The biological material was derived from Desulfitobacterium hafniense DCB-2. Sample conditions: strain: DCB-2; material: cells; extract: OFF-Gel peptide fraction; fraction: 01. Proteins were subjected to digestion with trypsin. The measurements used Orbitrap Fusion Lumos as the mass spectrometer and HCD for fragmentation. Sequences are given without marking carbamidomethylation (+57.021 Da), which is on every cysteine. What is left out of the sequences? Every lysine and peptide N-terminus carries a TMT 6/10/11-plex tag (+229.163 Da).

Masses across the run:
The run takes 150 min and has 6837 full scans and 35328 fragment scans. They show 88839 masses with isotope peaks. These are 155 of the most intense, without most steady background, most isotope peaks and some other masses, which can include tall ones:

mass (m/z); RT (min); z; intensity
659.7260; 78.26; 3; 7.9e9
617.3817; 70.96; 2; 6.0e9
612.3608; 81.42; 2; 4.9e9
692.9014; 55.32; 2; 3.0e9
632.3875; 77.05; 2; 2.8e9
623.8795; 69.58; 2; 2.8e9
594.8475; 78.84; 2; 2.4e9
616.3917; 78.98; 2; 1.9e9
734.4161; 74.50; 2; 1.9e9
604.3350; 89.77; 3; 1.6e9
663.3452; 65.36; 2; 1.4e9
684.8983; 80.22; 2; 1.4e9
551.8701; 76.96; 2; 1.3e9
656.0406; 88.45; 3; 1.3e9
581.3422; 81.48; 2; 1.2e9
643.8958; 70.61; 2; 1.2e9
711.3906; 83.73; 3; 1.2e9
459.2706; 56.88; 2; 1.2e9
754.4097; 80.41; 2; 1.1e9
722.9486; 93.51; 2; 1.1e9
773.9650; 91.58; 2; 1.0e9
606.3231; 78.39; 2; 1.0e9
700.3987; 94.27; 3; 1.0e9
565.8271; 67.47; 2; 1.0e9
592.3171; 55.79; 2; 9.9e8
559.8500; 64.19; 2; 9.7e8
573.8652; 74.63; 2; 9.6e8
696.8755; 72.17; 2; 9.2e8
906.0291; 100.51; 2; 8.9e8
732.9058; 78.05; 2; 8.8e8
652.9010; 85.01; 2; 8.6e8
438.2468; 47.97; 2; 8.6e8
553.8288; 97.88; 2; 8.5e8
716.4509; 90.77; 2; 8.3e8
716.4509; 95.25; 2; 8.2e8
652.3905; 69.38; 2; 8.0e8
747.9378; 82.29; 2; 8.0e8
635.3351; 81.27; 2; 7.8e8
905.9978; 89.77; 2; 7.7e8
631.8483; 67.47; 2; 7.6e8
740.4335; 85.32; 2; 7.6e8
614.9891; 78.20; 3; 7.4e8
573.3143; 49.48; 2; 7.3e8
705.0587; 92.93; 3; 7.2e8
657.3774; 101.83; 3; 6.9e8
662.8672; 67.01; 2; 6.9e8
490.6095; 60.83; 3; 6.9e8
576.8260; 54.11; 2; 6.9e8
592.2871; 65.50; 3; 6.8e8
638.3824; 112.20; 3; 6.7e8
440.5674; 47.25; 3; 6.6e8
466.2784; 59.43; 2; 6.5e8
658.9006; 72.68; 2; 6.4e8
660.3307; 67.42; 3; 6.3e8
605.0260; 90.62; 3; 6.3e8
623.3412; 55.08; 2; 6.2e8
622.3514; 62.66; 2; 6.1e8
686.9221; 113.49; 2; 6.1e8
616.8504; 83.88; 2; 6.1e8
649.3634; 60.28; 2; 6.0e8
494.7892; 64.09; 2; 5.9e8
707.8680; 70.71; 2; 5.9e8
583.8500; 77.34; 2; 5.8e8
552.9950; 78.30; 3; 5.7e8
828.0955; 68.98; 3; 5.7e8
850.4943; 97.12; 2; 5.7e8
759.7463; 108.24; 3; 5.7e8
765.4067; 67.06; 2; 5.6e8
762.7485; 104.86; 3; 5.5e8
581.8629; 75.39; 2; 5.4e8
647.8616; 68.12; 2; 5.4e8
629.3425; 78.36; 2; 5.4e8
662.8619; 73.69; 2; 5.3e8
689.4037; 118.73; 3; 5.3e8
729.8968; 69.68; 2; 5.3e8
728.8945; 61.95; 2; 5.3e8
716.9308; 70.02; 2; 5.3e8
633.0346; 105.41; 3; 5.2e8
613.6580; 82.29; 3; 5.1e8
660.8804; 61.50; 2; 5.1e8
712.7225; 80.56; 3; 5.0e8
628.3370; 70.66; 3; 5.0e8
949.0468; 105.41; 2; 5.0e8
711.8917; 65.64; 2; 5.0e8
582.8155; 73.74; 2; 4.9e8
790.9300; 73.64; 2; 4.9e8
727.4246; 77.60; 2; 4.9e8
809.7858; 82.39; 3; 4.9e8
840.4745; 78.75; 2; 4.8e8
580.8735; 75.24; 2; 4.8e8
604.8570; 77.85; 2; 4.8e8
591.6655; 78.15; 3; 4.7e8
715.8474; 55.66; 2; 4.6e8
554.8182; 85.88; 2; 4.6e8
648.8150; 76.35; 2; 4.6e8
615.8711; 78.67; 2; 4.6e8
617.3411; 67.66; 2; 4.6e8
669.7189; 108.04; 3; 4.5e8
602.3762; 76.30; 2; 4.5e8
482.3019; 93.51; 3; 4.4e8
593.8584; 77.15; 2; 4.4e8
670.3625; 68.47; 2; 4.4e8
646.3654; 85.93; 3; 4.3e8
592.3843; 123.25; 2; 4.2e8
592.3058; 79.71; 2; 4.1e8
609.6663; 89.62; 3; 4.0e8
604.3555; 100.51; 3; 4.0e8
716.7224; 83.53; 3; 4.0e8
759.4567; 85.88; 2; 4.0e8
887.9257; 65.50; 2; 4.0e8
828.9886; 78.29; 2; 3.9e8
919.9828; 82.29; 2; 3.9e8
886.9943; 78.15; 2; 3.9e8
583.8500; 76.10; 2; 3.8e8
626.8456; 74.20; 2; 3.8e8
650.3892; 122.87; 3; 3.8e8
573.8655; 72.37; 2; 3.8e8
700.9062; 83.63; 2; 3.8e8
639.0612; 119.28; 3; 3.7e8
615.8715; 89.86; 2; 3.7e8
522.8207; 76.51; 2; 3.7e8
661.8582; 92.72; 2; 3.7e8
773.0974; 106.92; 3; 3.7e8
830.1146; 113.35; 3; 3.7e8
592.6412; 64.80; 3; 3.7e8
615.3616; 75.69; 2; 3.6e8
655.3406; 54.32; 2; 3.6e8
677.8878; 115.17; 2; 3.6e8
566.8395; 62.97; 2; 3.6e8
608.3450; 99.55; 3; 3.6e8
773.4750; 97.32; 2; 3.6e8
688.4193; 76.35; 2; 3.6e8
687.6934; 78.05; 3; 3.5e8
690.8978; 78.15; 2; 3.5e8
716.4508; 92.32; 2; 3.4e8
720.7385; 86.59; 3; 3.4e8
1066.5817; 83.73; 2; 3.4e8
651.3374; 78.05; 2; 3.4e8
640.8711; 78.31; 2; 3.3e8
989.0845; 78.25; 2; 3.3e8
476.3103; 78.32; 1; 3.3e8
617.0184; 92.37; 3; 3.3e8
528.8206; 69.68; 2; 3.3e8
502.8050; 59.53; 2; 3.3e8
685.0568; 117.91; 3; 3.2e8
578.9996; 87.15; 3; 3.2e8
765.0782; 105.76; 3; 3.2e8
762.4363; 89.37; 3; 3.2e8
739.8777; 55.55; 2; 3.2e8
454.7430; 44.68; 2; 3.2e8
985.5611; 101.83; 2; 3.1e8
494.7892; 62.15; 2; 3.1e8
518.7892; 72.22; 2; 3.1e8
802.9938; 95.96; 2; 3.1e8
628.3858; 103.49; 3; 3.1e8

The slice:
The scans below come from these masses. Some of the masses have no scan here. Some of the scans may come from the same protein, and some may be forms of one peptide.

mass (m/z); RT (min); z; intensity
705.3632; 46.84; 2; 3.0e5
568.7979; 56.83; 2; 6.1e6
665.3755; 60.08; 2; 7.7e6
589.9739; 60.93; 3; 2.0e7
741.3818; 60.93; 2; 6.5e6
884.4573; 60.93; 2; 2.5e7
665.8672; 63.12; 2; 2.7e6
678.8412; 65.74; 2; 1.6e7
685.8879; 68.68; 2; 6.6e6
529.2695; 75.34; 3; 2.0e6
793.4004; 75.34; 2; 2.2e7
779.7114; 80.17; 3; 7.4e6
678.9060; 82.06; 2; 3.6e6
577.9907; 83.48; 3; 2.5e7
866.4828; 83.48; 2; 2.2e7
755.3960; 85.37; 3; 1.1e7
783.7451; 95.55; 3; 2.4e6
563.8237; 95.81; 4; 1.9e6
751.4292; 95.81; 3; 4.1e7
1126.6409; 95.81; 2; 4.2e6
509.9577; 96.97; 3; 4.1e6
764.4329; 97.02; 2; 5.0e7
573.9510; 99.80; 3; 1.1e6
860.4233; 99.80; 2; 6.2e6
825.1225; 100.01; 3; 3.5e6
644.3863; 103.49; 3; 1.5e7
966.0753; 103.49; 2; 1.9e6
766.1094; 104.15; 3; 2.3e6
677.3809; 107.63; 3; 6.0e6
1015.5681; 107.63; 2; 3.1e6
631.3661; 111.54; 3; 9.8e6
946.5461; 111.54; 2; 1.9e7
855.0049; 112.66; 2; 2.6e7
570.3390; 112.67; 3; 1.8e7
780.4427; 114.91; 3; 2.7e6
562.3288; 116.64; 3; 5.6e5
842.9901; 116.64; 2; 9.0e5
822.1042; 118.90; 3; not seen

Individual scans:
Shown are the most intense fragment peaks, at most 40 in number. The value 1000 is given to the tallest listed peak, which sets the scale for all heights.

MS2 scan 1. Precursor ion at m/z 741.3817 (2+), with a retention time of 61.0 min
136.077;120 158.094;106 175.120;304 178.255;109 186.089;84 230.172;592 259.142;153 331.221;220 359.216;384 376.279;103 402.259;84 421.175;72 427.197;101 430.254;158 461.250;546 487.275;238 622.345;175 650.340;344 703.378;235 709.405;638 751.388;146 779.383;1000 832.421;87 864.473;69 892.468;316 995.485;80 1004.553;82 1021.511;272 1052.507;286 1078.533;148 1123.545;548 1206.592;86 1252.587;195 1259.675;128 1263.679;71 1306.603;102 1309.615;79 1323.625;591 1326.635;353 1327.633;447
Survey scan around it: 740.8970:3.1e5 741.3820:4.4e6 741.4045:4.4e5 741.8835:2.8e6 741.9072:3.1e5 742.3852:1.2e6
Best candidate: EAGYEIEGQTR 99%
Explained peaks: 136.077 (Imm-Y) | 158.094 (y1-NH3) | 175.120 (y1) | 186.089 (GQ internal) | 230.172 (whole tag) | 259.142 (y2-NH3) | 331.221 (a1) | 359.216 (b1) | 402.259 (a2) | 421.175 (AGYE internal) | 430.254 (b2) | 461.250 (y4) | 487.275 (b3) | 622.345 (a4) | 650.340 (b4) | 703.378 (y6) | 751.388 (a5) | 779.383 (b5) | 832.421 (y7) | 864.473 (a6) | 892.468 (b6) | 995.485 (y8) | 1021.511 (b7) | 1052.507 (y9) | 1078.533 (b8) | 1123.545 (y10) | 1206.592 (b9)

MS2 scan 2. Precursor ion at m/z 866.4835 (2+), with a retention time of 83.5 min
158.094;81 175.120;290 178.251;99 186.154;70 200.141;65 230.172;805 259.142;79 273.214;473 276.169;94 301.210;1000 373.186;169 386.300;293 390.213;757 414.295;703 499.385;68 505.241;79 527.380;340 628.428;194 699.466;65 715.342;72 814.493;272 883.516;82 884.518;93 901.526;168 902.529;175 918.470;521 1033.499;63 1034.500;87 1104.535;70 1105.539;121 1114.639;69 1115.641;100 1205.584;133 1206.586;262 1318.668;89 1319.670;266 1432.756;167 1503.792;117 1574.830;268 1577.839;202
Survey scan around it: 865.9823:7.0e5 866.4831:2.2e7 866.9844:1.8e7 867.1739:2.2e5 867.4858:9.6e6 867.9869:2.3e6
Best candidate: AIITADSVNIDNTR 99%
Explained peaks: 158.094 (y1-NH3) | 175.120 (y1) | 230.172 (whole tag) | 259.142 (y2-NH3) | 273.214 (a1) | 276.169 (y2) | 301.210 (b1) | 373.186 (y3-NH3) | 386.300 (a2) | 390.213 (y3) | 414.295 (b2) | 499.385 (a3) | 505.241 (y4) | 527.380 (b3) | 628.428 (b4) | 699.466 (b5) | 715.342 (y6-NH3) | 814.493 (b6) | 883.516 (b7-H2O) | 901.526 (b7) | 902.529 (b7 isotope) | 918.470 (y8) | 1033.499 (y9) | 1104.535 (y10) | 1114.639 (b9) | 1205.584 (y11) | 1318.668 (y12)

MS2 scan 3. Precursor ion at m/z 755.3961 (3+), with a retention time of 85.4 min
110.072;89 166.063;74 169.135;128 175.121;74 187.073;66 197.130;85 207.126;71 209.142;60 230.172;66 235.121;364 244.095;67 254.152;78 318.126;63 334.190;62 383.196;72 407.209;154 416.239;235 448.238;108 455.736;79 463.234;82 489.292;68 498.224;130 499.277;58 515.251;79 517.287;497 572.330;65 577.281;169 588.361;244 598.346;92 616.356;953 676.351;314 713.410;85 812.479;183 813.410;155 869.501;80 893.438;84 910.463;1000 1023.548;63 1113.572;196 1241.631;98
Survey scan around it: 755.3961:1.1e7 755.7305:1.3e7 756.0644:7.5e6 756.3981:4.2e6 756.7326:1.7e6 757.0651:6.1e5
Best candidate: ADTVPVGEDQIPHVELCR 99%
Explained peaks: 110.072 (Imm-H) | 169.135 (VP-CO internal) | 175.121 (y1) | 187.073 (GE internal) | 197.130 (VP internal) | 207.126 (PH-CO internal) | 230.172 (whole tag) | 235.121 (PH internal) | 244.095 (DQ internal) | 254.152 (PVG internal) | 318.126 (y2-NH3) | 334.190 (PHV internal) | 383.196 (PVGE internal) | 407.209 (y6++) | 416.239 (b2) | 448.238 (y3) | 455.736 (y7++) | 463.234 (PHVE internal) | 489.292 (a3) | 498.224 (PVGED internal) | 499.277 (b3-H2O) | 517.287 (b3) | 577.281 (y4) | 588.361 (a4) | 598.346 (b4-H2O) | 616.356 (b4) | 676.351 (y5) | 713.410 (b5) | 812.479 (b6) | 813.410 (y6) | 869.501 (b7) | 893.438 (y7-NH3) | 910.463 (y7) | 1023.548 (y8) | 1113.572 (b9) | 1241.631 (b10)

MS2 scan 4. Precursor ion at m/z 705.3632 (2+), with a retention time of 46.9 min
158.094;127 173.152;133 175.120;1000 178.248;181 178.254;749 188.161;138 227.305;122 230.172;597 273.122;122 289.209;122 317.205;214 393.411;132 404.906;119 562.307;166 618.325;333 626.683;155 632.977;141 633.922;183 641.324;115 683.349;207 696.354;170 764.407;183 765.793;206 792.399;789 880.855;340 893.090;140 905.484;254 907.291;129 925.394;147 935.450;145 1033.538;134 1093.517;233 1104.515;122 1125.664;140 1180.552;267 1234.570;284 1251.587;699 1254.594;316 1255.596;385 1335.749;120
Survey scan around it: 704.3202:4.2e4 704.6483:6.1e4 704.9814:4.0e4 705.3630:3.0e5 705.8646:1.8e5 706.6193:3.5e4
Best candidate: SGTSTEIQSDR 99%
Explained peaks: 158.094 (y1-NH3) | 175.120 (y1) | 230.172 (whole tag) | 273.122 (y2-NH3) | 289.209 (a1) | 317.205 (b1) | 562.307 (b4) | 618.325 (y5) | 696.354 (precursor-H2O++) | 764.407 (a6) | 792.399 (b6) | 905.484 (b7) | 935.450 (y8) | 1033.538 (b8) | 1093.517 (y10)

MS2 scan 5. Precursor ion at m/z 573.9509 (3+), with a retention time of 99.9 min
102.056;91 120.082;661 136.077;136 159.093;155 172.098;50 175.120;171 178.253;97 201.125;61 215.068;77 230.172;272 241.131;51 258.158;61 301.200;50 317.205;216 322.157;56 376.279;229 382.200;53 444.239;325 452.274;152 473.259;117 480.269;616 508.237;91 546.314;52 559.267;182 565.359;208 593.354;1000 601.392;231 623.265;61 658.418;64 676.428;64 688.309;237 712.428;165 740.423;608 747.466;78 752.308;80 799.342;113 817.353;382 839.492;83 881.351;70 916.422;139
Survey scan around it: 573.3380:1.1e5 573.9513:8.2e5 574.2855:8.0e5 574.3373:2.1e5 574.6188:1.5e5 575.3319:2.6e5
Best candidate: SYLFVEEDWM(ox)R 99%
Explained peaks: 102.056 (Imm-E) | 120.082 (Imm-F) | 136.077 (Imm-Y) | 159.093 (Imm-W) | 175.120 (y1) | 230.172 (whole tag) | 258.158 (y2-CH4SO) | 317.205 (b1) | 322.157 (y2) | 444.239 (y3-CH4SO) | 452.274 (a2) | 480.269 (b2) | 508.237 (y3) | 559.267 (y4-CH4SO) | 565.359 (a3) | 593.354 (b3) | 623.265 (y4) | 688.309 (y5-CH4SO) | 712.428 (a4) | 740.423 (b4) | 752.308 (y5) | 817.353 (y6-CH4SO) | 839.492 (b5) | 881.351 (y6) | 916.422 (y7-CH4SO)

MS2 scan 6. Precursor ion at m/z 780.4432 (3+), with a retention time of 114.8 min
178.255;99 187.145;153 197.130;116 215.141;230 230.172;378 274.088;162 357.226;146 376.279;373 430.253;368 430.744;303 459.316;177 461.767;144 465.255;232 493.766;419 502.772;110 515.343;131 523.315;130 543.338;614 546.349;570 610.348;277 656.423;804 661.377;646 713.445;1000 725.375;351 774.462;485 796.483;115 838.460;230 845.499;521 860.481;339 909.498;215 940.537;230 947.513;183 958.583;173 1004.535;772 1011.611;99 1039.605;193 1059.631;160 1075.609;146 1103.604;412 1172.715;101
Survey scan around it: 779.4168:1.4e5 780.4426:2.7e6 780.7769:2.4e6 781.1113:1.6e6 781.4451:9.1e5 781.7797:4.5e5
Best candidate: AEILGM(ox)SGVLTLAIDSM(ox)K 99%
Explained peaks: 187.145 (LT-CO internal) | 197.130 (LT-H2O internal) | 215.141 (LT internal) | 230.172 (whole tag) | 376.279 (y1) | 430.253 (b2) | 459.316 (y2-CH4SO) | 515.343 (a3) | 523.315 (y2) | 543.338 (b3) | 546.349 (y3-CH4SO) | 610.348 (y3) | 656.423 (b4) | 661.377 (y4-CH4SO) | 713.445 (b5) | 725.375 (y4) | 774.462 (y5-CH4SO) | 796.483 (b6-CH4SO) | 838.460 (y5) | 845.499 (y6-CH4SO) | 860.481 (b6) | 909.498 (y6) | 940.537 (b8-CH4SO) | 947.513 (b7) | 958.583 (y7-CH4SO) | 1004.535 (b8) | 1039.605 (b9-CH4SO) | 1059.631 (y8-CH4SO) | 1075.609 (a9) | 1103.604 (b9) | 1172.715 (y9-CH4SO)

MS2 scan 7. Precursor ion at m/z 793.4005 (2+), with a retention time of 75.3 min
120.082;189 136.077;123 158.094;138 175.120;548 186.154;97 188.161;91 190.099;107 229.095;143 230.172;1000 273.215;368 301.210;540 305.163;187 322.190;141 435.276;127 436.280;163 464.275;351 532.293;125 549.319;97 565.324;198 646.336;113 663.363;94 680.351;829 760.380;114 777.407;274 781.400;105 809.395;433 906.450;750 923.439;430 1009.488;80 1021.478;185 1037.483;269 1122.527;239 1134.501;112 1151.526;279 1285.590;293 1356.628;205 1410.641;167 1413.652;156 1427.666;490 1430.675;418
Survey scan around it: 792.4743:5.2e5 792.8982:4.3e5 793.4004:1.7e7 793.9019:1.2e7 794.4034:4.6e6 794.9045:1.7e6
Best candidate: AYTDENNNLFR 99%
Explained peaks: 120.082 (Imm-F) | 136.077 (Imm-Y) | 158.094 (y1-NH3) | 175.120 (y1) | 229.095 (NN internal) | 230.172 (whole tag) | 273.215 (a1) | 301.210 (b1) | 305.163 (y2-NH3) | 322.190 (y2) | 435.276 (y3) | 436.280 (a2) | 464.275 (b2) | 532.293 (y4-NH3) | 549.319 (y4) | 565.324 (b3) | 646.336 (y5-NH3) | 663.363 (y5) | 680.351 (b4) | 760.380 (y6-NH3) | 777.407 (y6) | 781.400 (a5) | 809.395 (b5) | 906.450 (y7) | 923.439 (b6) | 1009.488 (a7) | 1021.478 (y8) | 1037.483 (b7) | 1122.527 (y9) | 1134.501 (b8-NH3) | 1151.526 (b8) | 1285.590 (y10)

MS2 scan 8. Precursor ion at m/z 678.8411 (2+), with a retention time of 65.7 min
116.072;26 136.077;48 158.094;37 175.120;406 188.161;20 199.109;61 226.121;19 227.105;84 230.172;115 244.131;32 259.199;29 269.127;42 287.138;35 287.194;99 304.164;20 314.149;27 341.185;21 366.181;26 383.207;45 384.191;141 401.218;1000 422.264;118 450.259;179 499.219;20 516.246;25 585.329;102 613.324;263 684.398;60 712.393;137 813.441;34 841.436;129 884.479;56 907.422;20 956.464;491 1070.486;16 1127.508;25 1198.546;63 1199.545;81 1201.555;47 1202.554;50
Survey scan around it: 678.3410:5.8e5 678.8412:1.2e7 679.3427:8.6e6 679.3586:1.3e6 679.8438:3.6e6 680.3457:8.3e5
Best candidate: GYYVEDPER 99%
Explained peaks: 136.077 (Imm-Y) | 158.094 (y1-NH3) | 175.120 (y1) | 199.109 (PE-CO internal) | 227.105 (PE internal) | 230.172 (whole tag) | 259.199 (a1) | 287.138 (y2-NH3) | 287.194 (b1) | 304.164 (y2) | 383.207 (y3-H2O) | 384.191 (y3-NH3) | 401.218 (y3) | 422.264 (a2) | 450.259 (b2) | 499.219 (y4-NH3) | 516.246 (y4) | 585.329 (a3) | 613.324 (b3) | 684.398 (a4) | 712.393 (b4) | 813.441 (a5) | 841.436 (b5) | 907.422 (y7) | 956.464 (b6) | 1070.486 (y8)

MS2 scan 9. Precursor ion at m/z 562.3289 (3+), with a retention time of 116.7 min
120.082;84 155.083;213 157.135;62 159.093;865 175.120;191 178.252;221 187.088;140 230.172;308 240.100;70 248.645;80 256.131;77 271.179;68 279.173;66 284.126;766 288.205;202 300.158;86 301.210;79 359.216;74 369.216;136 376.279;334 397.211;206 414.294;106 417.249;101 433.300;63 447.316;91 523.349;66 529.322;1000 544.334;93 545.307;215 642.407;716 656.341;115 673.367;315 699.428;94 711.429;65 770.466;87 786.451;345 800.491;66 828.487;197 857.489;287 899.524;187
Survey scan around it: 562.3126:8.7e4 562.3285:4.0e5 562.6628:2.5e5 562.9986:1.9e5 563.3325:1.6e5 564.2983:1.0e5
Best candidate: ALDLWALQQELR 99%
Explained peaks: 159.093 (Imm-W) | 175.120 (y1) | 230.172 (whole tag) | 271.179 (y2-NH3) | 288.205 (y2) | 301.210 (b1) | 414.294 (b2) | 417.249 (y3) | 529.322 (b3) | 545.307 (y4) | 642.407 (b4) | 656.341 (y5-NH3) | 673.367 (y5) | 786.451 (y6) | 800.491 (a5) | 828.487 (b5) | 857.489 (y7) | 899.524 (b6)

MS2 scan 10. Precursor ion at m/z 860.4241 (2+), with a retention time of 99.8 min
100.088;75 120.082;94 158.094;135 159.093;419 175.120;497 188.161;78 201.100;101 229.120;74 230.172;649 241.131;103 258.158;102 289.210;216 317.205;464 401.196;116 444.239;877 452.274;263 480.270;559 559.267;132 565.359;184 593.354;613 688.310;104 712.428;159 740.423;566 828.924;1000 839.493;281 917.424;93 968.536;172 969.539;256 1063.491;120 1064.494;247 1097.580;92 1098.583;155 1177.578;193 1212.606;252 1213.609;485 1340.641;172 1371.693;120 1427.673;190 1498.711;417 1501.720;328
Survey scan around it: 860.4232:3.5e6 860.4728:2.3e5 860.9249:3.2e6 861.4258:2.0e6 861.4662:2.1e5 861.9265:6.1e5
Same neutral mass as scan 5, in a different charge state and at about the same time. Shared peaks include that scan's b1, b2, b3, b4, b5 and y1.
Best candidate: SYLFVEEDWM(ox)R 99%
Explained peaks: 120.082 (Imm-F) | 158.094 (y1-NH3) | 159.093 (Imm-W) | 175.120 (y1) | 229.120 (VE internal) | 230.172 (whole tag) | 258.158 (y2-CH4SO) | 289.210 (a1) | 317.205 (b1) | 444.239 (y3-CH4SO) | 452.274 (a2) | 480.270 (b2) | 559.267 (y4-CH4SO) | 565.359 (a3) | 593.354 (b3) | 688.310 (y5-CH4SO) | 712.428 (a4) | 740.423 (b4) | 839.493 (b5) | 968.536 (b6) | 1063.491 (y8-CH4SO) | 1097.580 (b7) | 1212.606 (b8)

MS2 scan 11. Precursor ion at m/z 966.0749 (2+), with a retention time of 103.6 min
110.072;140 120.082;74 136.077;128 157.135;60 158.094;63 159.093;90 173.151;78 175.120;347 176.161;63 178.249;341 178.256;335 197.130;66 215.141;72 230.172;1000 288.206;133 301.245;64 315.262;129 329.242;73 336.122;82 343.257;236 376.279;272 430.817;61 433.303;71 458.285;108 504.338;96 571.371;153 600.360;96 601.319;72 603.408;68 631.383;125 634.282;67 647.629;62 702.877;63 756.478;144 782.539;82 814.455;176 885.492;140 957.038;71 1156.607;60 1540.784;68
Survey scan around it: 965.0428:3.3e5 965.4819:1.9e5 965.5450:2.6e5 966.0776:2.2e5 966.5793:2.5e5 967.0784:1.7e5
Best candidate: VEAAVDAVTPLM(ox)IK 90%
Explained peaks: 230.172 (whole tag) | 301.245 (a1) | 329.242 (b1) | 376.279 (y1) | 458.285 (b2) | 600.360 (b4) | 782.539 (y5-CH4SO) | 814.455 (b6) | 885.492 (b7)

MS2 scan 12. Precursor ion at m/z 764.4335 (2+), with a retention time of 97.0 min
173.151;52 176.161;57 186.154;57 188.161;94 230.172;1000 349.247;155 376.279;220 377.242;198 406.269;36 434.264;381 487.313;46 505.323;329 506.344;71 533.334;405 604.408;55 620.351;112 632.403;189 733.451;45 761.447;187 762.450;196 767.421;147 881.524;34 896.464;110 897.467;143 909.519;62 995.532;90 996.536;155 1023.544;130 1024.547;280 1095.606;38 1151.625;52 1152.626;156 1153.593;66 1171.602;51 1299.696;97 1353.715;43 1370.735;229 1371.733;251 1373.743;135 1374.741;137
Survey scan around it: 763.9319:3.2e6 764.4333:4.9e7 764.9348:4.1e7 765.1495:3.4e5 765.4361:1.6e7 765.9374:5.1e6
Best candidate: FGVVEFDEK 99%
Explained peaks: 230.172 (whole tag) | 349.247 (a1) | 376.279 (y1) | 377.242 (b1) | 406.269 (a2) | 434.264 (b2) | 487.313 (y2-H2O) | 505.323 (y2) | 533.334 (b3) | 604.408 (a4) | 620.351 (y3) | 632.403 (b4) | 733.451 (a5) | 761.447 (b5) | 767.421 (y4) | 896.464 (y5) | 995.532 (y6) | 1023.544 (b7) | 1151.625 (y8)

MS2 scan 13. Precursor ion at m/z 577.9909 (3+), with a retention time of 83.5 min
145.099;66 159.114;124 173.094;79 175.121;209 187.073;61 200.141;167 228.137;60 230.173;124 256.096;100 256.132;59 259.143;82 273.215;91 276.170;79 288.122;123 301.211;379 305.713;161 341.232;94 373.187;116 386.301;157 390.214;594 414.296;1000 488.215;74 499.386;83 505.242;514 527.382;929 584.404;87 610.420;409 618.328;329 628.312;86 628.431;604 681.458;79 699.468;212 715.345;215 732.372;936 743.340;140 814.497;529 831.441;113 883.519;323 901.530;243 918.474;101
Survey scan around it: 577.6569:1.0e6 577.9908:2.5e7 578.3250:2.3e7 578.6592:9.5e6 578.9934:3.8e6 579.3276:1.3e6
Same neutral mass as scan 2, in a different charge state and at about the same time. Shared peaks include scan 2's b5, b6, b7, y1, y2, y3, y4 and y8.
Best candidate: AIITADSVNIDNTR 99%
Explained peaks: 145.099 (TA-CO internal) | 173.094 (TA internal) | 175.121 (y1) | 187.073 (AD internal) | 200.141 (NI-CO internal) | 228.137 (NI internal) | 230.173 (whole tag) | 259.143 (y2-NH3) | 273.215 (a1) | 276.170 (y2) | 288.122 (TAD internal) | 301.211 (b1) | 373.187 (y3-NH3) | 386.301 (a2) | 390.214 (y3) | 414.296 (b2) | 488.215 (y4-NH3) | 499.386 (a3) | 505.242 (y4) | 527.382 (b3) | 610.420 (b4-H2O) | 618.328 (y5) | 628.431 (b4) | 681.458 (b5-H2O) | 699.468 (b5) | 715.345 (y6-NH3) | 732.372 (y6) | 814.497 (b6) | 831.441 (y7) | 883.519 (b7-H2O) | 901.530 (b7) | 918.474 (y8)

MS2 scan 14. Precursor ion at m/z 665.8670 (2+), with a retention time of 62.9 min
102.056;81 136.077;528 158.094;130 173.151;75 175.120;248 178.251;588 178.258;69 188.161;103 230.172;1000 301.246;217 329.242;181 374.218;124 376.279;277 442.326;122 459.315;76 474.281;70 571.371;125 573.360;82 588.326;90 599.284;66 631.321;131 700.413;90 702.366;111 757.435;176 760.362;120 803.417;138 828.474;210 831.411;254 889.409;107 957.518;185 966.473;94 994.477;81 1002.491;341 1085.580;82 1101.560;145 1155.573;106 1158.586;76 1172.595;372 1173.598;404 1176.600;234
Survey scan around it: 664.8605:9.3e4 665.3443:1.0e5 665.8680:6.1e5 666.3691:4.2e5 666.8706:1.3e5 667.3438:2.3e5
Best candidate: VLEQ(deam)GAEQAR 99%
Explained peaks: 102.056 (Imm-E) | 158.094 (y1-NH3) | 175.120 (y1) | 230.172 (whole tag) | 301.246 (a1) | 329.242 (b1) | 374.218 (y3) | 442.326 (b2) | 571.371 (b3) | 631.321 (y6) | 700.413 (b4) | 757.435 (b5) | 760.362 (y7) | 828.474 (b6) | 889.409 (y8) | 957.518 (b7) | 1002.491 (y9) | 1085.580 (b8)

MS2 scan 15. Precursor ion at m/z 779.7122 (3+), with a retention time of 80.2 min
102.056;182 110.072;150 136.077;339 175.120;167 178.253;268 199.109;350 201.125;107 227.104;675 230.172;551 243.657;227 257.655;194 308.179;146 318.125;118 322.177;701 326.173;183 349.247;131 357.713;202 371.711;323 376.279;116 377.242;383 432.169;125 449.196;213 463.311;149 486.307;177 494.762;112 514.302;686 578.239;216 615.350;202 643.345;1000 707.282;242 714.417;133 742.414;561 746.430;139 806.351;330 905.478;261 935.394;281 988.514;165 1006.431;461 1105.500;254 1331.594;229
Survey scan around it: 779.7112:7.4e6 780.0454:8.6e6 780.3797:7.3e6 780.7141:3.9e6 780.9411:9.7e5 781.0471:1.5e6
Best candidate: FHEVYTPEVAEVEENCR 99%
Explained peaks: 102.056 (Imm-E) | 110.072 (Imm-H) | 136.077 (Imm-Y) | 175.120 (y1) | 199.109 (TP internal) | 227.104 (PE internal) | 230.172 (whole tag) | 257.655 (b2++) | 318.125 (y2-NH3) | 322.177 (b3++) | 326.173 (PEV internal) | 349.247 (a1) | 371.711 (b4++) | 377.242 (b1) | 432.169 (y3-NH3) | 449.196 (y3) | 486.307 (a2) | 494.762 (b6-H2O++) | 514.302 (b2) | 578.239 (y4) | 615.350 (a3) | 643.345 (b3) | 707.282 (y5) | 714.417 (a4) | 742.414 (b4) | 806.351 (y6) | 905.478 (b5) | 935.394 (y7) | 988.514 (b6-H2O) | 1006.431 (y8) | 1105.500 (y9) | 1331.594 (y11)

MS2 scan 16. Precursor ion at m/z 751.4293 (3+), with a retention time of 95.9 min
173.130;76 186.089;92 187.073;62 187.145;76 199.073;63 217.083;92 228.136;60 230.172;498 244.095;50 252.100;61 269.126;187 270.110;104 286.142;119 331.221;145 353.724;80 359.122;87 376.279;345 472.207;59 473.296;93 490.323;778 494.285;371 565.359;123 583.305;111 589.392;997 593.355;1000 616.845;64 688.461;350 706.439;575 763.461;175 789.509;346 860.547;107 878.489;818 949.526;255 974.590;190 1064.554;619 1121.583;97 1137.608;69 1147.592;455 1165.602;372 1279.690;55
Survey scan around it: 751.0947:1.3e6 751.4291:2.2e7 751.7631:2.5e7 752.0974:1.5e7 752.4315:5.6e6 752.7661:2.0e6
Best candidate: TYVLGDADTINATVVNK 99%
Explained peaks: 186.089 (NA internal) | 187.073 (DA internal) | 199.073 (DT-H2O internal) | 217.083 (DT internal) | 228.136 (IN internal) | 230.172 (whole tag) | 244.095 (GDA internal) | 286.142 (LGD internal) | 331.221 (b1) | 359.122 (GDAD internal) | 376.279 (y1) | 473.296 (y2-NH3) | 490.323 (y2) | 494.285 (b2) | 565.359 (a3) | 589.392 (y3) | 593.355 (b3) | 688.461 (y4) | 706.439 (b4) | 763.461 (b5) | 789.509 (y5) | 860.547 (y6) | 878.489 (b6) | 949.526 (b7) | 974.590 (y7) | 1064.554 (b8) | 1137.608 (a9) | 1147.592 (b9-H2O) | 1165.602 (b9)

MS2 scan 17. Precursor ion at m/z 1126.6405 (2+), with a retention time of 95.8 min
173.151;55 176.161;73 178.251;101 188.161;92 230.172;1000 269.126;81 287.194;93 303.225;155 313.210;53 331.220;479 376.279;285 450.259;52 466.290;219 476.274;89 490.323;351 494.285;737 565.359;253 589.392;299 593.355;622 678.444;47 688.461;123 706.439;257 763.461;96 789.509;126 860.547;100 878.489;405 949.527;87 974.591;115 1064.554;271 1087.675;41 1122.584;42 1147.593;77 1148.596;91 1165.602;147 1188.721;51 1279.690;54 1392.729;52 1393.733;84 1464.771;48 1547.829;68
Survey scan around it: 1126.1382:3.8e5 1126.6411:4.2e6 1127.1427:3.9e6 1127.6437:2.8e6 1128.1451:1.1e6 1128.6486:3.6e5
The same neutral mass as scan 16, in a different charge state and at about the same time. The peaks in common include scan 16's b9, y1, y2, y3, y4, y5, y6 and y7.
Best candidate: TYVLGDADTINATVVNK 99%
Explained peaks: 230.172 (whole tag) | 303.225 (a1) | 331.220 (b1) | 376.279 (y1) | 466.290 (a2) | 476.274 (b2-H2O) | 490.323 (y2) | 494.285 (b2) | 565.359 (a3) | 589.392 (y3) | 593.355 (b3) | 678.444 (a4) | 688.461 (y4) | 706.439 (b4) | 763.461 (b5) | 789.509 (y5) | 860.547 (y6) | 878.489 (b6) | 949.527 (b7) | 974.591 (y7) | 1064.554 (b8) | 1087.675 (y8) | 1147.593 (b9-H2O) | 1148.596 (b9-H2O isotope) | 1165.602 (b9) | 1188.721 (y9) | 1392.729 (b11) | 1393.733 (b11 isotope)

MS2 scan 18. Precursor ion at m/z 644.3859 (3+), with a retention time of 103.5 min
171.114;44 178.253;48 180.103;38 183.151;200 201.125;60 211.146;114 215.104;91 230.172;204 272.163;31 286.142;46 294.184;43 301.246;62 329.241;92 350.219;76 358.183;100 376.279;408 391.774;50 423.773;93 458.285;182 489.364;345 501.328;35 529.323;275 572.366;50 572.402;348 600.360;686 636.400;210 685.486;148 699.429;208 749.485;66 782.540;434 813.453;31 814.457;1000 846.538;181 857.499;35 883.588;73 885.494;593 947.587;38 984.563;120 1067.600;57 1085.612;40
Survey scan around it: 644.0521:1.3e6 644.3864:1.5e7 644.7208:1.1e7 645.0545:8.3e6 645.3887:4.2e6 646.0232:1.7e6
The same neutral mass as scan 11, at another charge and at about the same time. Shared peaks include that scan's b1, b2, b4, b6, b7 and y1.
Best candidate: VEAAVDAVTPLM(ox)IK 99%
Explained peaks: 171.114 (AV internal) | 183.151 (PL-CO internal) | 201.125 (VT internal) | 211.146 (PL internal) | 215.104 (VD internal) | 230.172 (whole tag) | 272.163 (AVT internal) | 286.142 (AVD internal) | 301.246 (a1) | 329.241 (b1) | 358.183 (PLM(ox) internal) | 376.279 (y1) | 391.774 (y5-CH4SO++) | 423.773 (y5++) | 458.285 (b2) | 489.364 (y2) | 501.328 (a3) | 529.323 (b3) | 572.366 (a4) | 572.402 (y3-CH4SO) | 600.360 (b4) | 636.400 (y3) | 685.486 (y4-CH4SO) | 699.429 (b5) | 749.485 (y4) | 782.540 (y5-CH4SO) | 814.457 (b6) | 846.538 (y5) | 857.499 (a7) | 883.588 (y6-CH4SO) | 885.494 (b7) | 947.587 (y6) | 984.563 (b8) | 1067.600 (b9-H2O) | 1085.612 (b9)

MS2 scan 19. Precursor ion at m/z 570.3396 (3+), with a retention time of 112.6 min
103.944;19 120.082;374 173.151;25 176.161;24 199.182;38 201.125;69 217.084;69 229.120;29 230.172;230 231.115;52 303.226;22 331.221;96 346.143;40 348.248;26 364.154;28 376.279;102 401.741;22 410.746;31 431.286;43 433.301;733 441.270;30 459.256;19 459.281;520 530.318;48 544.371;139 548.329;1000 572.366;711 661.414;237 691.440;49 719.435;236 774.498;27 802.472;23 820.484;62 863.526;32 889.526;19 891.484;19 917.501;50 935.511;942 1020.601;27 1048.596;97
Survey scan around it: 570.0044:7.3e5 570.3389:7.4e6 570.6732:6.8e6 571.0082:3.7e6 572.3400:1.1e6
Best candidate: TQLFTDLIDGK 99%
Explained peaks: 120.082 (Imm-F) | 201.125 (DL-CO internal) | 217.084 (TD internal) | 229.120 (DL internal) | 230.172 (whole tag) | 303.226 (a1) | 331.221 (b1) | 346.143 (FTD-H2O internal) | 364.154 (FTD internal) | 376.279 (y1) | 431.286 (a2) | 433.301 (y2) | 441.270 (b2-H2O) | 459.281 (b2) | 530.318 (y3-H2O) | 544.371 (a3) | 548.329 (y3) | 572.366 (b3) | 661.414 (y4) | 691.440 (a4) | 719.435 (b4) | 774.498 (y5) | 802.472 (b5-H2O) | 820.484 (b5) | 889.526 (y6) | 917.501 (b6-H2O) | 935.511 (b6) | 1020.601 (a7) | 1048.596 (b7)

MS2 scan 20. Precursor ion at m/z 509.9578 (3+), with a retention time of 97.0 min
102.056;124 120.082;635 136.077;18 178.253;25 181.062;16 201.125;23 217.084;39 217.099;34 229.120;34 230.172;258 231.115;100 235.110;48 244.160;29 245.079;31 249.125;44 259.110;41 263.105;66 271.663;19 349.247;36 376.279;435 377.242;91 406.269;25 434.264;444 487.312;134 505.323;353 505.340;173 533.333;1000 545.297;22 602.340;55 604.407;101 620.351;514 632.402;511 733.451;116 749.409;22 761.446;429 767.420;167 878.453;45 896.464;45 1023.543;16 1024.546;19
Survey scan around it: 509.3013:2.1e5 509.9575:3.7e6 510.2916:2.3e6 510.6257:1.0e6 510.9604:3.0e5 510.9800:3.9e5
Same neutral mass as scan 12, in a different charge state and at about the same time. Shared peaks include that scan's b4, b5, b7, y1, y2, y3, y4 and y5.
Best candidate: FGVVEFDEK 99%
Explained peaks: 102.056 (Imm-E) | 120.082 (Imm-F) | 201.125 (VE-CO internal) | 217.084 (DE-CO internal) | 229.120 (VE internal) | 230.172 (whole tag) | 235.110 (FD-CO internal) | 244.160 (y2-H2O++) | 245.079 (DE internal) | 263.105 (FD internal) | 349.247 (a1) | 376.279 (y1) | 377.242 (b1) | 406.269 (a2) | 434.264 (b2) | 487.312 (y2-H2O) | 505.323 (y2) | 505.340 (a3) | 533.333 (b3) | 602.340 (y3-H2O) | 604.407 (a4) | 620.351 (y3) | 632.402 (b4) | 733.451 (a5) | 749.409 (y4-H2O) | 761.446 (b5) | 767.420 (y4) | 878.453 (y5-H2O) | 896.464 (y5) | 1023.543 (b7) | 1024.546 (b7 isotope)

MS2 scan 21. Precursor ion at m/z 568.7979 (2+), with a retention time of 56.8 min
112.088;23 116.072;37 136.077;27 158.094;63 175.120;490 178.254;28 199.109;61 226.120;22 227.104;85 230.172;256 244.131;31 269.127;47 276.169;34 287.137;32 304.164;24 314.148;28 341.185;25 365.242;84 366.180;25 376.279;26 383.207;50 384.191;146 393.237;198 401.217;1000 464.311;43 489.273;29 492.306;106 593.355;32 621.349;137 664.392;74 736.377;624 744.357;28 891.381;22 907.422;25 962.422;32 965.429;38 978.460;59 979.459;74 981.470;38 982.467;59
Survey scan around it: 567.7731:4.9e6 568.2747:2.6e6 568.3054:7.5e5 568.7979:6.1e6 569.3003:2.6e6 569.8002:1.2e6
Against scan 8, the neutral mass is about 220.09 Da lighter. Recurring here: that scan's y1, y2 and y3. Shifted by that mass: scan 8's b3 to 393.237 (b1 here), b4 to 492.306 (b2 here), b5 to 621.349 (b3 here), b6 to 736.377 (b4 here).
Best candidate: YVEDPER 99%
Explained peaks: 112.088 (Imm-R-NH3) | 136.077 (Imm-Y) | 158.094 (y1-NH3) | 175.120 (y1) | 199.109 (PE-CO internal) | 227.104 (PE internal) | 230.172 (whole tag) | 287.137 (y2-NH3) | 304.164 (y2) | 365.242 (a1) | 383.207 (y3-H2O) | 384.191 (y3-NH3) | 393.237 (b1) | 401.217 (y3) | 464.311 (a2) | 492.306 (b2) | 593.355 (a3) | 621.349 (b3) | 736.377 (b4) | 744.357 (y6)

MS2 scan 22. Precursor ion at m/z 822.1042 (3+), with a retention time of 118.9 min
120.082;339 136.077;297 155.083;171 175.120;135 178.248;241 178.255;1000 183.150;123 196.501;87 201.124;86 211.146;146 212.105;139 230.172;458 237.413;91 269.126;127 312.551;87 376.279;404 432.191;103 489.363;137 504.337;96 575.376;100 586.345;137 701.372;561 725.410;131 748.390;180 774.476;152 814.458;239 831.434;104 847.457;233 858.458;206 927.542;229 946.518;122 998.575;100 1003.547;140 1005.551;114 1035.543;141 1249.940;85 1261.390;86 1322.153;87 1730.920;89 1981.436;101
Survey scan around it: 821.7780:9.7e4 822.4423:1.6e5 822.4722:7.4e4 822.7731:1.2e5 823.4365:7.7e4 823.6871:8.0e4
Best candidate: ELNDILAPGGGYYFSFDK 90%
Explained peaks: 120.082 (Imm-F) | 136.077 (Imm-Y) | 212.105 (PGG internal) | 230.172 (whole tag) | 269.126 (PGGG internal) | 376.279 (y1) | 432.191 (PGGGY internal) | 586.345 (b3) | 701.372 (b4) | 725.410 (y4) | 814.458 (b5) | 927.542 (b6) | 998.575 (b7) | 1035.543 (y6)

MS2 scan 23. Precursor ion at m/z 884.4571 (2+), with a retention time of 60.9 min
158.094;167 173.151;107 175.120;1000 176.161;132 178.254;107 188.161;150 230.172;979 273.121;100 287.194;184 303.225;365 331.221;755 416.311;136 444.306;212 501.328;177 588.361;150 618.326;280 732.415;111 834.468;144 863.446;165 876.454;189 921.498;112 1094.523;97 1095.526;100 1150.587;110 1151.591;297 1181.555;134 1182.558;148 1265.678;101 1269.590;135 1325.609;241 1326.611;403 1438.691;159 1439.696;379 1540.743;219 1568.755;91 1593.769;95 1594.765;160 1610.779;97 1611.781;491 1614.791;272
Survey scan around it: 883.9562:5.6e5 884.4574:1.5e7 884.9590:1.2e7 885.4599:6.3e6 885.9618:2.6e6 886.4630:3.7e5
Relative to scan 4, this peptide measures about 358.19 Da heavier. Shared peaks include that scan's y1 and y5. Shifted by that mass: that scan's b6 to 1150.587 (b10 here).
Best candidate: TLGSSGTSTEIQSDR 99%
Explained peaks: 158.094 (y1-NH3) | 175.120 (y1) | 230.172 (whole tag) | 273.121 (y2-NH3) | 303.225 (a1) | 331.221 (b1) | 416.311 (a2) | 444.306 (b2) | 501.328 (b3) | 588.361 (b4) | 618.326 (y5) | 732.415 (b6) | 1150.587 (b10)

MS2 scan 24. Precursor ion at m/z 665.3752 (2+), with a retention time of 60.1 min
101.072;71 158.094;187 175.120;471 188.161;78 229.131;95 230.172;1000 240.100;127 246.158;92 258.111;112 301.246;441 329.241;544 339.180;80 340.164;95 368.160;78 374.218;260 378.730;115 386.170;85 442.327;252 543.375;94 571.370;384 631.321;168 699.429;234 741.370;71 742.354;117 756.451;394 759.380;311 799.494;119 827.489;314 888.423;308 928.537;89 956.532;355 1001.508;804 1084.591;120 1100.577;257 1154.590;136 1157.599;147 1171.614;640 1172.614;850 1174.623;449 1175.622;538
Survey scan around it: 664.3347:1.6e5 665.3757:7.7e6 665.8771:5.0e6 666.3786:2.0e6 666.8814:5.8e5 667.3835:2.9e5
Against scan 14, the neutral mass is about 0.98 Da lighter. The peaks in common include that scan's b1, b2, b3, y1, y3 and y6. Moved by the same mass: that scan's b4 to 699.429, b5 to 756.451, b6 to 827.489, b7 to 956.532, b8 to 1084.591.
Best candidate: VLEQGAEQAR 99%
Explained peaks: 101.072 (Imm-Q) | 158.094 (y1-NH3) | 175.120 (y1) | 229.131 (y2-NH3) | 230.172 (whole tag) | 240.100 (EQ-H2O internal) | 246.158 (y2) | 258.111 (EQ internal) | 301.246 (a1) | 329.241 (b1) | 374.218 (y3) | 386.170 (EQGA internal) | 442.327 (b2) | 543.375 (a3) | 571.370 (b3) | 631.321 (y6) | 699.429 (b4) | 741.370 (y7-H2O) | 742.354 (y7-NH3) | 756.451 (b5) | 759.380 (y7) | 799.494 (a6) | 827.489 (b6) | 888.423 (y8) | 928.537 (a7) | 956.532 (b7) | 1001.508 (y9) | 1084.591 (b8)

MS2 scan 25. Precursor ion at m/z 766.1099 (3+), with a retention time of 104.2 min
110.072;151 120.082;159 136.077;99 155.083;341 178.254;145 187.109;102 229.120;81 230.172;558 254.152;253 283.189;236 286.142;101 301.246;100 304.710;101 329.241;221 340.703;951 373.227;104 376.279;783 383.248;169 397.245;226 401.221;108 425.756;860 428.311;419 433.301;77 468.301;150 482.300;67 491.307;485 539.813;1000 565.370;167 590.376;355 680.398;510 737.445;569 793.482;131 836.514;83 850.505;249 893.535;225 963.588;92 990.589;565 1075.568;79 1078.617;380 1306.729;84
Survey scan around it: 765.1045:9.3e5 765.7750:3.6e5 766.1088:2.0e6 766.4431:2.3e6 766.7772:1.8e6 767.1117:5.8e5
Best candidate: VVHDLGIDVEPGVFVDK 99%
Explained peaks: 110.072 (Imm-H) | 120.082 (Imm-F) | 155.083 (PG internal) | 229.120 (DL internal) | 230.172 (whole tag) | 254.152 (PGV internal) | 283.189 (b3++) | 286.142 (DLG internal) | 301.246 (a1) | 329.241 (b1) | 340.703 (b4++) | 376.279 (y1) | 397.245 (b5++) | 401.221 (PGVF internal) | 425.756 (b6++) | 428.311 (b2) | 482.300 (b7++) | 491.307 (y2) | 539.813 (b8++) | 565.370 (b3) | 590.376 (y3) | 680.398 (b4) | 737.445 (y4) | 793.482 (b5) | 836.514 (y5) | 850.505 (b6) | 893.535 (y6) | 963.588 (b7) | 990.589 (y7) | 1078.617 (b8) | 1306.729 (b10)

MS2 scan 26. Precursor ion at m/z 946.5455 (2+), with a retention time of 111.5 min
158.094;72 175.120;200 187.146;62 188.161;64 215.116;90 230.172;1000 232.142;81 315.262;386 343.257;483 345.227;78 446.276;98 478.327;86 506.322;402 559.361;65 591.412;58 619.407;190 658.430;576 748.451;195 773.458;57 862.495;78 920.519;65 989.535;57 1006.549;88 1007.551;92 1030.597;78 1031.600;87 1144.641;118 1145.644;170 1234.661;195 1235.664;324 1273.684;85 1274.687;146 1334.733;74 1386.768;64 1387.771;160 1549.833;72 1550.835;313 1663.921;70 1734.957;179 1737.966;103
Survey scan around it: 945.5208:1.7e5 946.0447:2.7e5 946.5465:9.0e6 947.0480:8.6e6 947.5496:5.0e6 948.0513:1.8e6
Best candidate: IYLENGSLDVITLGR 99%
Explained peaks: 158.094 (y1-NH3) | 175.120 (y1) | 215.116 (y2-NH3) | 230.172 (whole tag) | 232.142 (y2) | 315.262 (a1) | 343.257 (b1) | 345.227 (y3) | 446.276 (y4) | 478.327 (a2) | 506.322 (b2) | 559.361 (y5) | 591.412 (a3) | 619.407 (b3) | 658.430 (y6) | 748.451 (b4) | 773.458 (y7) | 862.495 (b5) | 1006.549 (b7) | 1007.551 (b7 isotope) | 1030.597 (y10) | 1031.600 (y10 isotope) | 1144.641 (y11) | 1234.661 (b9) | 1273.684 (y12) | 1386.768 (y13) | 1549.833 (y14)

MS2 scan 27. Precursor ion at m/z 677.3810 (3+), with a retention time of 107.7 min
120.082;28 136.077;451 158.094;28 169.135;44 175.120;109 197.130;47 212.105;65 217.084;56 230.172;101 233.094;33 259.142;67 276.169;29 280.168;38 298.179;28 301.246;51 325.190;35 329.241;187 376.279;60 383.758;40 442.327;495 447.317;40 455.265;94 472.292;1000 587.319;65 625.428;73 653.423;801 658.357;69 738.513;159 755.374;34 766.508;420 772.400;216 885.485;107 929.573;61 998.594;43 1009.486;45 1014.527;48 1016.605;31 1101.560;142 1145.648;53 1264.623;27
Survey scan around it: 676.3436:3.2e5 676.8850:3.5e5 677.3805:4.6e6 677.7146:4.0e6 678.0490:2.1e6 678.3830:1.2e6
Best candidate: VLPNLYSELNADPVTR 99%
Explained peaks: 136.077 (Imm-Y) | 158.094 (y1-NH3) | 169.135 (PV-CO internal) | 175.120 (y1) | 197.130 (PV internal) | 212.105 (PN internal) | 217.084 (SE internal) | 230.172 (whole tag) | 259.142 (y2-NH3) | 276.169 (y2) | 280.168 (PVT-H2O internal) | 298.179 (PVT internal) | 301.246 (a1) | 325.190 (LPN internal) | 329.241 (b1) | 442.327 (b2) | 455.265 (y4-NH3) | 472.292 (y4) | 587.319 (y5) | 625.428 (a4) | 653.423 (b4) | 658.357 (y6) | 738.513 (a5) | 755.374 (y7-NH3) | 766.508 (b5) | 772.400 (y7) | 885.485 (y8) | 929.573 (b6) | 998.594 (b7-H2O) | 1014.527 (y9) | 1016.605 (b7) | 1101.560 (y10) | 1145.648 (b8) | 1264.623 (y11)

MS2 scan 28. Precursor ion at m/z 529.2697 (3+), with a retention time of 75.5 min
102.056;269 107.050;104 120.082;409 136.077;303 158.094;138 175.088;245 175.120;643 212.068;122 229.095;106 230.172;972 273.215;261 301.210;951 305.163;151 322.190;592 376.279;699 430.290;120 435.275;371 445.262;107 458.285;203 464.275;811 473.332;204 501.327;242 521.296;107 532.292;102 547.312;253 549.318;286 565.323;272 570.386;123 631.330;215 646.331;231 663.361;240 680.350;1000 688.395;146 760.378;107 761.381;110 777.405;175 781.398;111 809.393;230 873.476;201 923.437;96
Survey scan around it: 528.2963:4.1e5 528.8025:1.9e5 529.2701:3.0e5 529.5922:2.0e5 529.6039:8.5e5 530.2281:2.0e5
The same neutral mass as scan 7, at another charge and at about the same time. Recurring here: that scan's b5, b6, y1, y2, y3, y4, y5 and y6.
Best candidate: AYTDENNNLFR 99%
Explained peaks: 102.056 (Imm-E) | 120.082 (Imm-F) | 136.077 (Imm-Y) | 158.094 (y1-NH3) | 175.120 (y1) | 229.095 (NN internal) | 230.172 (whole tag) | 273.215 (a1) | 301.210 (b1) | 305.163 (y2-NH3) | 322.190 (y2) | 435.275 (y3) | 464.275 (b2) | 532.292 (y4-NH3) | 547.312 (b3-H2O) | 549.318 (y4) | 565.323 (b3) | 646.331 (y5-NH3) | 663.361 (y5) | 680.350 (b4) | 760.378 (y6-NH3) | 777.405 (y6) | 781.398 (a5) | 809.393 (b5) | 923.437 (b6)

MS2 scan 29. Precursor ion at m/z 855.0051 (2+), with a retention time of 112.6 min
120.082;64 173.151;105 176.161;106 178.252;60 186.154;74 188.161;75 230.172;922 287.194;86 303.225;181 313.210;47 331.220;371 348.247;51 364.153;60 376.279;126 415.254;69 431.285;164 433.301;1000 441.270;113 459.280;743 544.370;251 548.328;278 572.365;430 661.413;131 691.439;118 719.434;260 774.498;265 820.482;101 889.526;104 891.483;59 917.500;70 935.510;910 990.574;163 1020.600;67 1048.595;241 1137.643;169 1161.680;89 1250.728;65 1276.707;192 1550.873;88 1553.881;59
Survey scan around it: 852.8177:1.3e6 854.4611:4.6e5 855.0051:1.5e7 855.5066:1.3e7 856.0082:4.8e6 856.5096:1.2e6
Same neutral mass as scan 19, in a different charge state and at about the same time. Shared peaks include that scan's b6, b7, y1, y2, y3, y4, y5 and y6.
Best candidate: TQLFTDLIDGK 99%
Explained peaks: 120.082 (Imm-F) | 230.172 (whole tag) | 303.225 (a1) | 331.220 (b1) | 364.153 (FTD internal) | 376.279 (y1) | 431.285 (a2) | 433.301 (y2) | 441.270 (b2-H2O) | 459.280 (b2) | 544.370 (a3) | 548.328 (y3) | 572.365 (b3) | 661.413 (y4) | 691.439 (a4) | 719.434 (b4) | 774.498 (y5) | 820.482 (b5) | 889.526 (y6) | 917.500 (b6-H2O) | 935.510 (b6) | 990.574 (y7) | 1020.600 (a7) | 1048.595 (b7) | 1137.643 (y8) | 1161.680 (b8) | 1250.728 (y9) | 1276.707 (b9)

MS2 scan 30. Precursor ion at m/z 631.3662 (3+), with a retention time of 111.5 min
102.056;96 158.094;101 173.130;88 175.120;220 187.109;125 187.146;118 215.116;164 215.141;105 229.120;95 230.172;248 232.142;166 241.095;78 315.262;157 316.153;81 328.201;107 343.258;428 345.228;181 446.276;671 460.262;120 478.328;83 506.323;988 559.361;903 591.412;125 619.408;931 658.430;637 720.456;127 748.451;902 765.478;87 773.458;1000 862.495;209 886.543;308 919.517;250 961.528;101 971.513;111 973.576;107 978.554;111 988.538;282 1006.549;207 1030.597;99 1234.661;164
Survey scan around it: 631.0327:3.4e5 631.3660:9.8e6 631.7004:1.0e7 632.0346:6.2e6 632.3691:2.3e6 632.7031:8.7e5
Same neutral mass as scan 26, at another charge and at about the same time. The peaks in common include scan 26's y1, y2, y3, y4, y5, y6, y7 and y10.
Best candidate: IYLENGSLDVITLGR 99%
Explained peaks: 102.056 (Imm-E) | 158.094 (y1-NH3) | 175.120 (y1) | 187.146 (IT-CO internal) | 215.116 (y2-NH3) | 215.141 (IT internal) | 229.120 (LD internal) | 230.172 (whole tag) | 232.142 (y2) | 315.262 (a1) | 316.153 (SLD internal) | 328.201 (y3-NH3) | 343.258 (b1) | 345.228 (y3) | 446.276 (y4) | 478.328 (a2) | 506.323 (b2) | 559.361 (y5) | 591.412 (a3) | 619.408 (b3) | 658.430 (y6) | 720.456 (a4) | 748.451 (b4) | 773.458 (y7) | 862.495 (b5) | 886.543 (y8) | 919.517 (b6) | 973.576 (y9) | 978.554 (a7) | 988.538 (b7-H2O) | 1006.549 (b7) | 1030.597 (y10) | 1234.661 (b9)

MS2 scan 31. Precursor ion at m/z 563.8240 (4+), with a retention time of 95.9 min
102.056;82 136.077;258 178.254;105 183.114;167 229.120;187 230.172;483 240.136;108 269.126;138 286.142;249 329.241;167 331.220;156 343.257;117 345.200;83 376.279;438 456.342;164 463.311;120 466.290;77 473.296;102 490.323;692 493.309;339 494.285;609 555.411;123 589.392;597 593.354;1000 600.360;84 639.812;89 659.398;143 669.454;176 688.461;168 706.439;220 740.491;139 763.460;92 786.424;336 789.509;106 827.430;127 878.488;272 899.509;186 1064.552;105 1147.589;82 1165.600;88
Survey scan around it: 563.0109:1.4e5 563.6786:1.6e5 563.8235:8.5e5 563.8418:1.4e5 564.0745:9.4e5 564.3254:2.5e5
The same neutral mass as scan 17, at another charge and at about the same time. Recurring here: that scan's b6, b8, b9, y1, y2, y3, y4 and y5.
Best candidate: TYVLGDADTINATVVNK 99%
Explained peaks: 136.077 (Imm-Y) | 230.172 (whole tag) | 286.142 (LGD internal) | 331.220 (b1) | 376.279 (y1) | 466.290 (a2) | 473.296 (y2-NH3) | 490.323 (y2) | 494.285 (b2) | 589.392 (y3) | 593.354 (b3) | 688.461 (y4) | 706.439 (b4) | 763.460 (b5) | 789.509 (y5) | 878.488 (b6) | 1064.552 (b8) | 1147.589 (b9-H2O) | 1165.600 (b9)

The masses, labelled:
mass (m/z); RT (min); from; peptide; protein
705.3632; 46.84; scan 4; SGTSTEIQSDR; Putative cell wall binding repeat 2-containing protein (B8FWI5)
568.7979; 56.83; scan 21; YVEDPER; Glucose-1-phosphate thymidylyltransferase (B8FWH6)
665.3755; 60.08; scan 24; VLEQGAEQAR; Tryptophan--tRNA ligase (B8FPL2)
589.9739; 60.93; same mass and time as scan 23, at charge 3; TLGSSGTSTEIQSDR; Putative cell wall binding repeat 2-containing protein (B8FWI5)
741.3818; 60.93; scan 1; EAGYEIEGQTR; birA
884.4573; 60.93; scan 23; TLGSSGTSTEIQSDR; Putative cell wall binding repeat 2-containing protein (B8FWI5)
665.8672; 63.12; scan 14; VLEQ(deam)GAEQAR; Tryptophan--tRNA ligase (B8FPL2)
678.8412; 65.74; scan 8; GYYVEDPER; Glucose-1-phosphate thymidylyltransferase (B8FWH6)
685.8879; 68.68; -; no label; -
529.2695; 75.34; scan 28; AYTDENNNLFR; Uroporphyrinogen decarboxylase (URO-D) domain-containing protein (B8FSB3)
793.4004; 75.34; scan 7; AYTDENNNLFR; Uroporphyrinogen decarboxylase (URO-D) domain-containing protein (B8FSB3)
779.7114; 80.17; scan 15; FHEVYTPEVAEVEENCR; Tryptophan--tRNA ligase (B8FPL2)
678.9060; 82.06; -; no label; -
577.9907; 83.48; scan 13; AIITADSVNIDNTR; Uroporphyrinogen decarboxylase (URO-D) domain-containing protein (B8FSB3)
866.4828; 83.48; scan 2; AIITADSVNIDNTR; Uroporphyrinogen decarboxylase (URO-D) domain-containing protein (B8FSB3)
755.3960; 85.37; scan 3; ADTVPVGEDQIPHVELCR; Tryptophan--tRNA ligase (B8FPL2)
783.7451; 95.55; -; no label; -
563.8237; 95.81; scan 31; TYVLGDADTINATVVNK; Putative cell wall binding repeat 2-containing protein (B8FWI5)
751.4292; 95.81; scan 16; TYVLGDADTINATVVNK; Putative cell wall binding repeat 2-containing protein (B8FWI5)
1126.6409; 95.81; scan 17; TYVLGDADTINATVVNK; Putative cell wall binding repeat 2-containing protein (B8FWI5)
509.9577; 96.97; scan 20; FGVVEFDEK; Glucose-1-phosphate thymidylyltransferase (B8FWH6)
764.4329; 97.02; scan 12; FGVVEFDEK; Glucose-1-phosphate thymidylyltransferase (B8FWH6)
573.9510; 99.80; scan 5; SYLFVEEDWM(ox)R; Uroporphyrinogen decarboxylase (URO-D) domain-containing protein (B8FSB3)
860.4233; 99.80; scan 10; SYLFVEEDWM(ox)R; Uroporphyrinogen decarboxylase (URO-D) domain-containing protein (B8FSB3)
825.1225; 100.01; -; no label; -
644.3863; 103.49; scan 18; VEAAVDAVTPLM(ox)IK; Uroporphyrinogen decarboxylase (URO-D) domain-containing protein (B8FSB3)
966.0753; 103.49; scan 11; VEAAVDAVTPLM(ox)IK; Uroporphyrinogen decarboxylase (URO-D) domain-containing protein (B8FSB3)
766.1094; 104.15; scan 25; VVHDLGIDVEPGVFVDK; Cobalamin B12-binding domain protein (B8FSB4)
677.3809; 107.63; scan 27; VLPNLYSELNADPVTR; Uroporphyrinogen decarboxylase (URO-D) domain-containing protein (B8FSB3)
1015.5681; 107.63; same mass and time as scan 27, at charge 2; VLPNLYSELNADPVTR; Uroporphyrinogen decarboxylase (URO-D) domain-containing protein (B8FSB3)
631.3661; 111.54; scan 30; IYLENGSLDVITLGR; Glucose-1-phosphate thymidylyltransferase (B8FWH6)
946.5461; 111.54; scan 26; IYLENGSLDVITLGR; Glucose-1-phosphate thymidylyltransferase (B8FWH6)
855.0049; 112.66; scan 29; TQLFTDLIDGK; Uroporphyrinogen decarboxylase (URO-D) domain-containing protein (B8FSB3)
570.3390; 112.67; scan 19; TQLFTDLIDGK; Uroporphyrinogen decarboxylase (URO-D) domain-containing protein (B8FSB3)
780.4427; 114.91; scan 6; AEILGM(ox)SGVLTLAIDSM(ox)K; Cobalamin B12-binding domain protein (B8FSB4)
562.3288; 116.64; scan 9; ALDLWALQQELR; birA
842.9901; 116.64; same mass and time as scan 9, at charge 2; ALDLWALQQELR; birA
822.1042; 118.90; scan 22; ELNDILAPGGGYYFSFDK; Uroporphyrinogen decarboxylase (URO-D) domain-containing protein (B8FSB3)

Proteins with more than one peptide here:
- Scans 1 and 9: 2 peptides of Bifunctional ligase/repressor BirA (birA, B8FZE4). These scans cover residues 42-52 and 63-74 of its 326 residues.
- Scans 2, 5, 7, 10, 11, 13, 18, 19, 22, 27, 28 and 29: 7 peptides of Uroporphyrinogen decarboxylase (URO-D) domain-containing protein (Dhaf_3885, B8FSB3). These scans cover residues 9-19, 124-139, 149-159, 208-221, 271-281 and 338-369 of its 381 residues.
- Scans 3, 14, 15 and 24: 3 peptides of Tryptophan--tRNA ligase (Dhaf_3426, B8FPL2). These scans cover residues 145-162, 244-260 and 300-309 of its 326 residues.
- Scans 4, 16, 17, 23 and 31: 3 peptides of Putative cell wall binding repeat 2-containing protein (Dhaf_4482, B8FWI5). These scans cover residues 118-132 and 302-318 of its 795 residues.
- Scans 6 and 25: 2 peptides of Cobalamin B12-binding domain protein (Dhaf_3886, B8FSB4). These scans cover residues 120-136 and 142-159 of its 215 residues.
- Scans 8, 12, 20, 21, 26 and 30: 4 peptides of Glucose-1-phosphate thymidylyltransferase (Dhaf_4472, B8FWH6). These scans cover residues 134-151 and 203-217 of its 292 residues.